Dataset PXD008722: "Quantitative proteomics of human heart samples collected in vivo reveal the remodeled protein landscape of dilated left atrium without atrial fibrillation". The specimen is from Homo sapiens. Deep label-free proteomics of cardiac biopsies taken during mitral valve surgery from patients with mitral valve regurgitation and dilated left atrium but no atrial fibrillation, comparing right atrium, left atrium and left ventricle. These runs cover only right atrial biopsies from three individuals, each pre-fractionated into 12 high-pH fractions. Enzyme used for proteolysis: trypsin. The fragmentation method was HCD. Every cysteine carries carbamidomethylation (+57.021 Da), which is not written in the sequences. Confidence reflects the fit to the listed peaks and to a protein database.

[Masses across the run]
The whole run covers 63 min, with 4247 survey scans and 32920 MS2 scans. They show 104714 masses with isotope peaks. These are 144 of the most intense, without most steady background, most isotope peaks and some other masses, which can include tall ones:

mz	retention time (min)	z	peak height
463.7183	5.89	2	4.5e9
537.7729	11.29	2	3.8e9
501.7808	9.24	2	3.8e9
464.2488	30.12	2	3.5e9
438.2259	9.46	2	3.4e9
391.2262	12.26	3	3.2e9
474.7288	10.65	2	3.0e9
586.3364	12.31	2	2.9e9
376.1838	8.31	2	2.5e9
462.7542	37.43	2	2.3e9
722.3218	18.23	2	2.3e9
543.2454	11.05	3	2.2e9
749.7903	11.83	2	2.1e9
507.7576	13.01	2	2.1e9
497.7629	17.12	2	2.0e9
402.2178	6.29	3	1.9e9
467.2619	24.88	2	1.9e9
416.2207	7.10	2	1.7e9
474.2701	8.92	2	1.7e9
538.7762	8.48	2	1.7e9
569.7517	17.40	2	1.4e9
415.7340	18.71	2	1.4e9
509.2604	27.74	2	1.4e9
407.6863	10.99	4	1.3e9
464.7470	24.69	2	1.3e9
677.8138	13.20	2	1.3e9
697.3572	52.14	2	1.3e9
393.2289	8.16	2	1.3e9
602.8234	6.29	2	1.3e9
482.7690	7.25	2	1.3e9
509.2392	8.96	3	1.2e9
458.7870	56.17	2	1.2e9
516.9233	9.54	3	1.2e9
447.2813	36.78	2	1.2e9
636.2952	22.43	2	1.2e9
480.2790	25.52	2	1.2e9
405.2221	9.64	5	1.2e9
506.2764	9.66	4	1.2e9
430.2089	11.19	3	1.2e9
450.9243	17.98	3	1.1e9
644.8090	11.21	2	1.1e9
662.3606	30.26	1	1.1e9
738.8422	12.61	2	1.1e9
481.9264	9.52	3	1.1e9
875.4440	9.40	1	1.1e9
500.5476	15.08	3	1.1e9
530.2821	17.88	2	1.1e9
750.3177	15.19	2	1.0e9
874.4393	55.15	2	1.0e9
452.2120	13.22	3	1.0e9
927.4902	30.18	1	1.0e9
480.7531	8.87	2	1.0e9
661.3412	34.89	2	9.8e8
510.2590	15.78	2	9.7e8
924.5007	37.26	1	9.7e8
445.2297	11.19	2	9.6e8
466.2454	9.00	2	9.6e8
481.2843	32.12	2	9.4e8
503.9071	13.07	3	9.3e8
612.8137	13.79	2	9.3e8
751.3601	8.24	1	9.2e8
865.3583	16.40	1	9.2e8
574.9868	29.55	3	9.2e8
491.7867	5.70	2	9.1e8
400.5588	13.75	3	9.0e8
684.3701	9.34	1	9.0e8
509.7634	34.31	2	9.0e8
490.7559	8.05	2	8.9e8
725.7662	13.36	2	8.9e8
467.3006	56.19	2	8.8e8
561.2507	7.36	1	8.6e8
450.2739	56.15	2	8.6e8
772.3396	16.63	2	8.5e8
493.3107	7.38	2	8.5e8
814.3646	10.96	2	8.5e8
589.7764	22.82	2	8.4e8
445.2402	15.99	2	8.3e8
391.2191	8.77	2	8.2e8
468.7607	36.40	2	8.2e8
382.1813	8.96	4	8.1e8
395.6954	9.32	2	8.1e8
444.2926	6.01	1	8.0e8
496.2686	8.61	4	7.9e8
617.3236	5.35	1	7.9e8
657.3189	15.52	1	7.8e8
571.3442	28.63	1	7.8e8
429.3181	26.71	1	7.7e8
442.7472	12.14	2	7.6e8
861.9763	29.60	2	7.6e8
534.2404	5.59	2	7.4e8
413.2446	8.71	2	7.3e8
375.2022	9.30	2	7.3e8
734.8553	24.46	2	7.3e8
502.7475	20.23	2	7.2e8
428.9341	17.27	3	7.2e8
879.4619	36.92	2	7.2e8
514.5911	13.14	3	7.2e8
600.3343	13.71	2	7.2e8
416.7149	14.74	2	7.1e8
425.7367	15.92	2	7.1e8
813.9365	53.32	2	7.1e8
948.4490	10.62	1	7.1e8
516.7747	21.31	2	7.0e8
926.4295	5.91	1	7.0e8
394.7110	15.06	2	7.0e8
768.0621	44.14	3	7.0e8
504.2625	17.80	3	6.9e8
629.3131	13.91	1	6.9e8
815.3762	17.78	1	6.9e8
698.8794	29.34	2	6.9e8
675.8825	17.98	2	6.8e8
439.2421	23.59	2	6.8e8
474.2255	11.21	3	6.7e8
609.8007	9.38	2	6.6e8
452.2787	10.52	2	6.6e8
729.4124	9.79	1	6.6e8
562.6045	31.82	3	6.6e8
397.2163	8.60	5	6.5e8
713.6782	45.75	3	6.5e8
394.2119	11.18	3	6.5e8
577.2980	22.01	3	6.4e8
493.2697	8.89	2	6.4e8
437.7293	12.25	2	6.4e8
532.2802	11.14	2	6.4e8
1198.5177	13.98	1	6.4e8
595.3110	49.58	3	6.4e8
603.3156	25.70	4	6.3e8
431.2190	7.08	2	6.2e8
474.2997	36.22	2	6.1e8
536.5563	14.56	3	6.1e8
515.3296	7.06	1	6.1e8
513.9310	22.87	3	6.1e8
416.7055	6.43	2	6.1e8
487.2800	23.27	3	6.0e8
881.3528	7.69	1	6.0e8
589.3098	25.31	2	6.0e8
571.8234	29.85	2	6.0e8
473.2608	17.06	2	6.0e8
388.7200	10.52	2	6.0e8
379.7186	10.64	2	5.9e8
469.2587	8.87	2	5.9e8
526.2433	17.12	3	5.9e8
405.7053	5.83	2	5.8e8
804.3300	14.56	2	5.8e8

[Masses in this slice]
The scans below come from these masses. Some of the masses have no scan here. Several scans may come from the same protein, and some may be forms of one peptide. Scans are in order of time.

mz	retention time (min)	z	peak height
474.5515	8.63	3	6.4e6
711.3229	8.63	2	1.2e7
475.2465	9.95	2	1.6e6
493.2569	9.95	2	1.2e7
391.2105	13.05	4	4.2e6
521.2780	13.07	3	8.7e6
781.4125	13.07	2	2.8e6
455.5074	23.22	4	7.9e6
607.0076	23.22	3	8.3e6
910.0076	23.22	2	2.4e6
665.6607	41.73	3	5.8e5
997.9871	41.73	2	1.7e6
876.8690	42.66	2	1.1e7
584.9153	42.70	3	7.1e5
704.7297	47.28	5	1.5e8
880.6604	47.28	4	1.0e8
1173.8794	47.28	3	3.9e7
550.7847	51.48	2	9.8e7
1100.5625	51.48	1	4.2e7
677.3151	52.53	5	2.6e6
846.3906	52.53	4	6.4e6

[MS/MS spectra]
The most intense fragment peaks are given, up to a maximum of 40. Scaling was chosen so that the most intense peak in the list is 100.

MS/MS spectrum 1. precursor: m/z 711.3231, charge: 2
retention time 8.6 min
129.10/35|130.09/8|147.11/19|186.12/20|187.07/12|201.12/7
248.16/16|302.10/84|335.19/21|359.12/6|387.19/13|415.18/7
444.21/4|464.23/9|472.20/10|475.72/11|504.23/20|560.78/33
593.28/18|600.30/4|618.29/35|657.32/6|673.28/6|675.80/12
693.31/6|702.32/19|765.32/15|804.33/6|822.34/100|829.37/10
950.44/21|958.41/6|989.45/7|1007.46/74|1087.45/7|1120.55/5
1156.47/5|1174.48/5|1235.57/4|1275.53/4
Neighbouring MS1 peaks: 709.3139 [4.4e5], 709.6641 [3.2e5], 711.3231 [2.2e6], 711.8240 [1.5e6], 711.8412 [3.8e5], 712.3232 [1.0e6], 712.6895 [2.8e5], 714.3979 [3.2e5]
Fragment annotation:
- 147.11: y1
- 248.16: y2
- 335.19: y3
- 464.23: y4
- 593.28: y5
- 765.32: y7
- 822.34: y8
- 950.44: y9
- 475.72: y9++
- 1007.46: y10
- 504.23: y10++
- 1120.55: y11
- 560.78: y11++
- 1235.57: y12
- 618.29: y12++
- 675.80: y13++
- 187.07: b2
- 302.10: b3
- 415.18: b4
- 472.20: b5
- 600.30: b6
- 657.32: b7
- 829.37: b9
- 958.41: b10
- 1087.45: b11
- 1174.48: b12
- 1275.53: b13
- 129.10: y1-H2O
- 130.09: y1-NH3
- 804.33: y8-H2O
- 989.45: y10-H2O
- 1156.47: b12-H2O
- 387.19: a4
- 444.21: a5
- 702.32: precursor-H2O++
- 186.12: int. GK
- 359.12: int. GGN(+0.98)E
Peptide: ADDLGKGGN(+0.98)EESTK 98%
Protein: Superoxide dismutase [Cu-Zn] (SOD1, P00441)

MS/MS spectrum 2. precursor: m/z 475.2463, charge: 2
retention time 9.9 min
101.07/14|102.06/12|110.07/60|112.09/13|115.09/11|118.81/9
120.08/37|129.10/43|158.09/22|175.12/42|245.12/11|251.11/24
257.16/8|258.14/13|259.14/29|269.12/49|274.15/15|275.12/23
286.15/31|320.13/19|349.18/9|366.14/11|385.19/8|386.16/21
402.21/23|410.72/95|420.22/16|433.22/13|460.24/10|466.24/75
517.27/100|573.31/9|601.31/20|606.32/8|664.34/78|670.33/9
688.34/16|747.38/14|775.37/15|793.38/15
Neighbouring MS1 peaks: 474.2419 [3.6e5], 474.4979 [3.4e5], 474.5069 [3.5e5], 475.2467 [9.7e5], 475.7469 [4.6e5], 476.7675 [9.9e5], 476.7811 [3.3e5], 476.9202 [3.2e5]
Fragment annotation:
- 175.12: y1
- 349.18: y3
- 420.22: y4
- 517.27: y5
- 259.14: y5++
- 664.34: y6
- 410.72: y7++
- 286.15: b2
- 433.22: b3
- 601.31: b5
- 688.34: b6
- 775.37: b7
- 158.09: y1-NH3
- 245.12: y2-NH3
- 402.21: y4-H2O
- 269.12: b2-NH3
- 670.33: b6-H2O
- 102.06: a1
- 573.31: a5
- 747.38: a7
- 466.24: precursor-H2O++
- 112.09: immonium R-NH3
- 120.08: immonium F
Peptide: ERFPASSR 99%
Protein: LIM domain-binding protein 3 (LDB3, O75112)

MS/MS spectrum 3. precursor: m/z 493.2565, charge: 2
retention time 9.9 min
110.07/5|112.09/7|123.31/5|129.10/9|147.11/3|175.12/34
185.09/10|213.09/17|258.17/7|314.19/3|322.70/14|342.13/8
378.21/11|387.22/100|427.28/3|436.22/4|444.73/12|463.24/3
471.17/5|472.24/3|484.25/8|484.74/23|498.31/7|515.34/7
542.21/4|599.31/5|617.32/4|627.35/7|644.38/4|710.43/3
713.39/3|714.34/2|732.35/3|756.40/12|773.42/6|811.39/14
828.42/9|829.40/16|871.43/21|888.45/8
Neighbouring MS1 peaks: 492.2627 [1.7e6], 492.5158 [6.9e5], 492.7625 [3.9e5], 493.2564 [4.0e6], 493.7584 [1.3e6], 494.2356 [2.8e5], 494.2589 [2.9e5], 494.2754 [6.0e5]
Fragment annotation:
- 175.12: y1
- 515.34: y4
- 258.17: y4++
- 644.38: y5
- 322.70: y5++
- 773.42: y6
- 387.22: y6++
- 888.45: y7
- 444.73: y7++
- 213.09: b2
- 342.13: b3
- 471.17: b4
- 542.21: b5
- 811.39: b7
- 314.19: y2-NH3
- 427.28: y3-NH3
- 498.31: y4-NH3
- 627.35: y5-NH3
- 756.40: y6-NH3
- 378.21: y6-H2O++
- 871.43: y7-NH3
- 436.22: y7-NH3++
- 185.09: a2
- 484.25: precursor-H2O++
- 484.74: precursor-NH3++
- 112.09: immonium R-NH3
Peptide: PDEEALRR 99%
Protein: LIM domain-binding protein 3 (LDB3, O75112)

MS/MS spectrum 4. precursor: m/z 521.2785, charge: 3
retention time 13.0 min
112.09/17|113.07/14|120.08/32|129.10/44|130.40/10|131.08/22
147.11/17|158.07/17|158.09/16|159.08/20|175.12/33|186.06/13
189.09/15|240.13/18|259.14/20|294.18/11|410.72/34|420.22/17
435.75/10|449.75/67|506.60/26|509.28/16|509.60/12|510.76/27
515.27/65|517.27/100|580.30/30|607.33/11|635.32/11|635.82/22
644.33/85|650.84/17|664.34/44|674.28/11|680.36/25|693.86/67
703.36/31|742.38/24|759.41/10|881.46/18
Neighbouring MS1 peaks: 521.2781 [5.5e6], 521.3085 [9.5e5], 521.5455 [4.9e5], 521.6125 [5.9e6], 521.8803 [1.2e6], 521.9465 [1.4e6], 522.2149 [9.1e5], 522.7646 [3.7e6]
Against scan 2, this peptide measures about 612.34 Da heavier. Recurring here: scan 2's y1, y4, y5, y5++, y6 and y7++.
Fragment annotation:
- 175.12: y1
- 420.22: y4
- 517.27: y5
- 259.14: y5++
- 664.34: y6
- 410.72: y7++
- 510.76: y9++
- 159.08: b2
- 742.38: b7
- 449.75: b8++
- 607.33: b11++
- 650.84: b12++
- 158.09: y1-NH3
- 580.30: y10-NH3++
- 644.33: y11-NH3++
- 693.86: y12-NH3++
- 240.13: b3-H2O
- 881.46: b8-NH3
- 131.08: a2
- 515.27: precursor-H2O+++
- 112.09: immonium R-NH3
- 120.08: immonium F
Peptide: GTVQRAERFPASSR 99%
Protein: LIM domain-binding protein 3 (LDB3, O75112)

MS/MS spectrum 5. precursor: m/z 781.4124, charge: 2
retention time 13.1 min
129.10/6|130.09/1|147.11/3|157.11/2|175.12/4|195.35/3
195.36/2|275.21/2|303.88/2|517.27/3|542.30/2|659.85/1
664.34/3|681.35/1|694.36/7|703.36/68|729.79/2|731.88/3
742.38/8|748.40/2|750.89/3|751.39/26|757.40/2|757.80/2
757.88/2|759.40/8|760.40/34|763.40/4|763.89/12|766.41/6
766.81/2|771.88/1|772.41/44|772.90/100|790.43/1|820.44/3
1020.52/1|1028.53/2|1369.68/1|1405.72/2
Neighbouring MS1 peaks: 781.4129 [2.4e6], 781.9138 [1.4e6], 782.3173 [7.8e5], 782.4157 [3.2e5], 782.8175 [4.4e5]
Same neutral mass as scan 4, at another charge and at about the same time. Shared peaks include scan 4's b7, y1, y5 and y6.
Fragment annotation:
- 175.12: y1
- 517.27: y5
- 664.34: y6
- 820.44: y7
- 1020.52: y9
- 542.30: b5
- 742.38: b7
- 694.36: b13++
- 157.11: y1-H2O
- 1028.53: b9-NH3
- 772.41: precursor-H2O++
- 772.90: precursor-NH3++
Peptide: GTVQRAERFPASSR 90%
Protein: LIM domain-binding protein 3 (LDB3, O75112)

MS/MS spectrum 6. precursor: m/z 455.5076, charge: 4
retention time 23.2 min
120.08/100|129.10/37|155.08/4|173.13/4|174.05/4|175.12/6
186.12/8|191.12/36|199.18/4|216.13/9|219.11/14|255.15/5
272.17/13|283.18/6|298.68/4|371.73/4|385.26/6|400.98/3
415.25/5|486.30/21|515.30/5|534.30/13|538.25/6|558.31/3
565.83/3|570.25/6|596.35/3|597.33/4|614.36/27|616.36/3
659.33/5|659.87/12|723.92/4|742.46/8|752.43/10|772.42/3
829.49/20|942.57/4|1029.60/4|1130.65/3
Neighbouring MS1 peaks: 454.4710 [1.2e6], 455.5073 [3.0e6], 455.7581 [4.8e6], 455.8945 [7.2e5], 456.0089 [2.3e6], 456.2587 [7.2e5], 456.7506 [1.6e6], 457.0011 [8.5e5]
Fragment annotation:
- 175.12: y1
- 272.17: y2
- 385.26: y3
- 486.30: y4
- 614.36: y5
- 742.46: y6
- 371.73: y6++
- 829.49: y7
- 415.25: y7++
- 942.57: y8
- 1029.60: y9
- 515.30: y9++
- 1130.65: y10
- 565.83: y10++
- 616.36: y11++
- 659.87: y12++
- 723.92: y13++
- 752.43: y14++
- 534.30: y15+++
- 400.98: y15++++
- 219.11: b2
- 255.15: y2-NH3
- 596.35: y5-H2O
- 597.33: y5-NH3
- 298.68: y5-H2O++
- 191.12: a2
- 155.08: int. PG
- 186.12: int. GK
- 216.13: int. KS
- 283.18: int. PGK
- 120.08: immonium F
Peptide: FAPGKSTTSISKQTLPR 99%
Protein: LIM domain-binding protein 3 (LDB3, O75112)

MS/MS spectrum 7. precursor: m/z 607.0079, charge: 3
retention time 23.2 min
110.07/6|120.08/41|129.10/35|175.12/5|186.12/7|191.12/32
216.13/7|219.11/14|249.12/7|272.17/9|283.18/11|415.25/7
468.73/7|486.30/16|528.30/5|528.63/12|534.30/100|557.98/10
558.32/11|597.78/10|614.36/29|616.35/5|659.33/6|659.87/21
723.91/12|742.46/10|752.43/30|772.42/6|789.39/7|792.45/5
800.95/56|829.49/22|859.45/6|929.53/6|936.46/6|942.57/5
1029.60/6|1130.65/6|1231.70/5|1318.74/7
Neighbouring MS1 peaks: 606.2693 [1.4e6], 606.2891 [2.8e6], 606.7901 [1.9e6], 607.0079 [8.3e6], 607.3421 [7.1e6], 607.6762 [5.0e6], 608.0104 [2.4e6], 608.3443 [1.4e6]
Same neutral mass as scan 6, at another charge and at about the same time. Recurring here: scan 6's y8, y9, y10, y11++, y12++, y13++, y14++ and y15+++.
Fragment annotation:
- 175.12: y1
- 272.17: y2
- 486.30: y4
- 614.36: y5
- 742.46: y6
- 829.49: y7
- 415.25: y7++
- 942.57: y8
- 1029.60: y9
- 1130.65: y10
- 1231.70: y11
- 616.35: y11++
- 1318.74: y12
- 659.87: y12++
- 723.91: y13++
- 752.43: y14++
- 800.95: y15++
- 534.30: y15+++
- 557.98: y16+++
- 219.11: b2
- 792.45: y15-NH3++
- 191.12: a2
- 186.12: int. GK
- 216.13: int. KS
- 283.18: int. PGK
- 120.08: immonium F
- 558.32: y16+++ isotope
Peptide: FAPGKSTTSISKQTLPR 99%
Protein: LIM domain-binding protein 3 (LDB3, O75112)

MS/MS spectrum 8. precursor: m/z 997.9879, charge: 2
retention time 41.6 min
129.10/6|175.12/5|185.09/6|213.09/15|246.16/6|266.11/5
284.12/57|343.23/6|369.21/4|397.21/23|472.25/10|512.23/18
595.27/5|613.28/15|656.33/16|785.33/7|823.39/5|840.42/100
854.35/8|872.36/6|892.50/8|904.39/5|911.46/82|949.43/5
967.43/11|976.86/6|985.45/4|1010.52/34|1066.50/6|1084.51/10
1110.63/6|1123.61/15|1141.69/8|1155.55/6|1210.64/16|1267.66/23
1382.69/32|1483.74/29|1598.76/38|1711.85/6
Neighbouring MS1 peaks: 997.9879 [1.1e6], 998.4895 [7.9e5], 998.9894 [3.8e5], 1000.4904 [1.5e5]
Fragment annotation:
- 175.12: y1
- 246.16: y2
- 472.25: y4
- 656.33: y6
- 840.42: y8
- 911.46: y9
- 1010.52: y10
- 1123.61: y11
- 1210.64: y12
- 1267.66: y13
- 1382.69: y14
- 1483.74: y15
- 1598.76: y16
- 1711.85: y17
- 213.09: b2
- 284.12: b3
- 397.21: b4
- 512.23: b5
- 613.28: b6
- 785.33: b8
- 872.36: b9
- 985.45: b10
- 1084.51: b11
- 1155.55: b12
- 823.39: y8-NH3
- 266.11: b3-H2O
- 595.27: b6-H2O
- 854.35: b9-H2O
- 967.43: b10-H2O
- 1066.50: b11-H2O
- 185.09: a2
- 369.21: a4
Peptide: DPALDTN(+0.98)GSLVAPSPSPEAR 99%
Protein: LIM domain-binding protein 3 (LDB3, O75112)

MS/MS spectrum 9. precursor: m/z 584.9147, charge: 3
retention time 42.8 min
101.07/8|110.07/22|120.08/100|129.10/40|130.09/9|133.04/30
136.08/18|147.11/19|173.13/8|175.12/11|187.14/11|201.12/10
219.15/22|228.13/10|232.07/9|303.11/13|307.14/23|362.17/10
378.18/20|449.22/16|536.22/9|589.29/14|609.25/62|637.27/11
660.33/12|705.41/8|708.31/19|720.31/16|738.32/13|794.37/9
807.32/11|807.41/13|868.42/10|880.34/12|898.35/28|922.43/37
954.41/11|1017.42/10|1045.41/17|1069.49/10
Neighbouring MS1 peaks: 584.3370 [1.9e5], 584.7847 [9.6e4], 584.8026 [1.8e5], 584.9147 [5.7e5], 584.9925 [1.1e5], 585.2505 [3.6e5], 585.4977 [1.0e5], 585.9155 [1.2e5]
Fragment annotation:
- 147.11: y1
- 307.14: y2
- 378.18: y3
- 449.22: y4
- 609.25: y5
- 708.31: y6
- 536.22: b4
- 637.27: b5
- 738.32: b6
- 898.35: b7
- 1045.41: b8
- 129.10: y1-H2O
- 130.09: y1-NH3
- 720.31: b6-H2O
- 880.34: b7-H2O
- 1017.42: a8
- 232.07: int. CA
- 303.11: int. CAA
- 101.07: immonium Q
- 110.07: immonium H
- 120.08: immonium F
- 133.04: immonium C(cam)
Peptide: (-17.03)-QTWHTTCFVCAACK 99%
Protein: LIM domain-binding protein 3 (LDB3, O75112)

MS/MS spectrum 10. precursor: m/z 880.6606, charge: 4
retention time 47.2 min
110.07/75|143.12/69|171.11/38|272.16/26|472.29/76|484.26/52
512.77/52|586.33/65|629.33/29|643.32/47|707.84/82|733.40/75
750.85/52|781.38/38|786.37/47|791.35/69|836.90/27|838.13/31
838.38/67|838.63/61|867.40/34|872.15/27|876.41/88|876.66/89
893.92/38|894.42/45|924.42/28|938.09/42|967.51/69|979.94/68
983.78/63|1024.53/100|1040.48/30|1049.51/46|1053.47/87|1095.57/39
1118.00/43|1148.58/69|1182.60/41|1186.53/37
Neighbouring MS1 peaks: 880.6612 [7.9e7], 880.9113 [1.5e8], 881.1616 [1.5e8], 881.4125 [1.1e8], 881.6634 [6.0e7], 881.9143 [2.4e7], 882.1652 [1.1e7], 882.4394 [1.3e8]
Fragment annotation:
- 472.29: y4
- 586.33: y5
- 733.40: y6
- 967.51: y8
- 484.26: y8++
- 1024.53: y9
- 512.77: y9++
- 1095.57: y10
- 1182.60: y11
- 750.85: y14++
- 786.37: y15++
- 836.90: y16++
- 893.92: y17++
- 979.94: y19++
- 1053.47: y20++
- 1118.00: y21++
- 1186.53: y22++
- 791.35: y22+++
- 938.09: y26+++
- 983.78: y27+++
- 1040.48: y29+++
- 838.13: y31++++
- 171.11: b2
- 272.16: b3
- 1049.51: b10
- 1148.58: b11
- 643.32: b12++
- 707.84: b13++
- 781.38: b14++
- 867.40: b16++
- 924.42: b17++
- 143.12: a2
- 876.41: precursor-NH3++++
- 110.07: immonium H
- 838.38: y31++++ isotope
- 838.63: y31++++ 2nd isotope
- 876.66: precursor-NH3++++ isotope
- 894.42: y17++ isotope
Peptide: GLTEGLHGFHVHEFGDNTAGCTSAGPHFNPLSR 99%
Protein: Superoxide dismutase [Cu-Zn] (SOD1, P00441)

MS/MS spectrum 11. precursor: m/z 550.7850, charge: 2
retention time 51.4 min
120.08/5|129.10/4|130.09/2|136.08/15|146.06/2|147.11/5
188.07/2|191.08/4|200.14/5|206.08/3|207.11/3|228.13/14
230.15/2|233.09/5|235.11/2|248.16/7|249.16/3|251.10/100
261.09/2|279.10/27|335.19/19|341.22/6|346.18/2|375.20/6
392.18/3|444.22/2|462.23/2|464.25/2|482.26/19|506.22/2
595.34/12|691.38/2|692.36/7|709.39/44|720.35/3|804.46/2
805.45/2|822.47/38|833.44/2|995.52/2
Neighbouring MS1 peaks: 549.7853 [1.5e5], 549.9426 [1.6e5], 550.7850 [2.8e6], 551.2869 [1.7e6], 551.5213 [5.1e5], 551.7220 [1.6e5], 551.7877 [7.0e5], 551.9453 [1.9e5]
Fragment annotation:
- 147.11: y1
- 248.16: y2
- 335.19: y3
- 482.26: y4
- 595.34: y5
- 709.39: y6
- 822.47: y7
- 279.10: b2
- 392.18: b3
- 506.22: b4
- 129.10: y1-H2O
- 130.09: y1-NH3
- 230.15: y2-H2O
- 464.25: y4-H2O
- 691.38: y6-H2O
- 692.36: y6-NH3
- 804.46: y7-H2O
- 805.45: y7-NH3
- 261.09: b2-H2O
- 251.10: a2
- 200.14: int. IN-CO
- 207.11: int. FS-CO
- 228.13: int. IN
- 235.11: int. FS
- 341.22: int. INL
- 375.20: int. NLF
- 462.23: int. NLFS
- 120.08: immonium F
- 136.08: immonium Y
Peptide: DYINLFSTK 99%
Protein: LIM domain-binding protein 3 (LDB3, O75112)

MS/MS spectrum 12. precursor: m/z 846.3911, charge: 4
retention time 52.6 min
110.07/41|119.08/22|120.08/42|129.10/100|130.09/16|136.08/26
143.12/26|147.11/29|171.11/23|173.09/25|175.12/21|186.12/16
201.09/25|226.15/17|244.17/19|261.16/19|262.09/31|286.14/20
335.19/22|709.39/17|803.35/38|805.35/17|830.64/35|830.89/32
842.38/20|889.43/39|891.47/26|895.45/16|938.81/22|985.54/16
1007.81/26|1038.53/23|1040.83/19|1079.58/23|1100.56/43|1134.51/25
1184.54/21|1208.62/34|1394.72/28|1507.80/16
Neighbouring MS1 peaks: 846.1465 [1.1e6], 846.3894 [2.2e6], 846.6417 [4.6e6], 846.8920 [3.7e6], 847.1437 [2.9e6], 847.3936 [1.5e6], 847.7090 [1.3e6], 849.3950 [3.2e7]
Relative to scan 11, the neutral mass is about 2281.98 Da heavier. The peaks in common include scan 11's y1, y3 and y6.
Fragment annotation:
- 147.11: y1
- 335.19: y3
- 709.39: y6
- 985.54: y8
- 1100.56: y9
- 889.43: y14++
- 226.15: b2
- 891.47: b8
- 803.35: b14++
- 129.10: y1-H2O
- 130.09: y1-NH3
- 110.07: immonium H
- 120.08: immonium F
- 136.08: immonium Y
Peptide: KPFGNSLFHM(+15.99)EDGEPYCEKDYINLFSTK 90%
Protein: LIM domain-binding protein 3 (LDB3, O75112)

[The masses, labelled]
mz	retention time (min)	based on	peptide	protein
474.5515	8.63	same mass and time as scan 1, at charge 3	ADDLGKGGN(+0.98)EESTK	SOD1
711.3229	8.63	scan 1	ADDLGKGGN(+0.98)EESTK	SOD1
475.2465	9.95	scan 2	ERFPASSR	LDB3
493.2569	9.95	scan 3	PDEEALRR	LDB3
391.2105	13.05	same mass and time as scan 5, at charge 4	GTVQRAERFPASSR	LDB3
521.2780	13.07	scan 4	GTVQRAERFPASSR	LDB3
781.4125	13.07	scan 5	GTVQRAERFPASSR	LDB3
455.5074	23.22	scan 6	FAPGKSTTSISKQTLPR	LDB3
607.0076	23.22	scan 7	FAPGKSTTSISKQTLPR	LDB3
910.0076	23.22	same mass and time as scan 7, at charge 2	FAPGKSTTSISKQTLPR	LDB3
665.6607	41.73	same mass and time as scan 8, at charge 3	DPALDTN(+0.98)GSLVAPSPSPEAR	LDB3
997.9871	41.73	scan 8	DPALDTN(+0.98)GSLVAPSPSPEAR	LDB3
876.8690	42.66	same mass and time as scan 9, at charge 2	(-17.03)-QTWHTTCFVCAACK	LDB3
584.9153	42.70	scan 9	(-17.03)-QTWHTTCFVCAACK	LDB3
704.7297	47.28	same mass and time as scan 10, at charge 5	GLTEGLHGFHVHEFGDNTAGCTSAGPHFNPLSR	SOD1
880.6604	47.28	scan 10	GLTEGLHGFHVHEFGDNTAGCTSAGPHFNPLSR	SOD1
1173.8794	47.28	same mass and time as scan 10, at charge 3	GLTEGLHGFHVHEFGDNTAGCTSAGPHFNPLSR	SOD1
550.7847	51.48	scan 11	DYINLFSTK	LDB3
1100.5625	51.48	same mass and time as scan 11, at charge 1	DYINLFSTK	LDB3
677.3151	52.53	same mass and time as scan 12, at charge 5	KPFGNSLFHM(+15.99)EDGEPYCEKDYINLFSTK	LDB3
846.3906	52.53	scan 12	KPFGNSLFHM(+15.99)EDGEPYCEKDYINLFSTK	LDB3

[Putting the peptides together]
- Scans 1 and 10: 2 peptides of Superoxide dismutase [Cu-Zn] (SOD1, P00441). These scans cover residues 38-70 and 124-137 of its 154 residues.
- Scans 2, 3, 4, 5, 6, 7, 8, 9, 11 and 12: 8 peptides of LIM domain-binding protein 3 (LDB3, O75112). These scans cover residues 108-127, 290-297, 500-516, 534-547 and 627-668 of its 727 residues.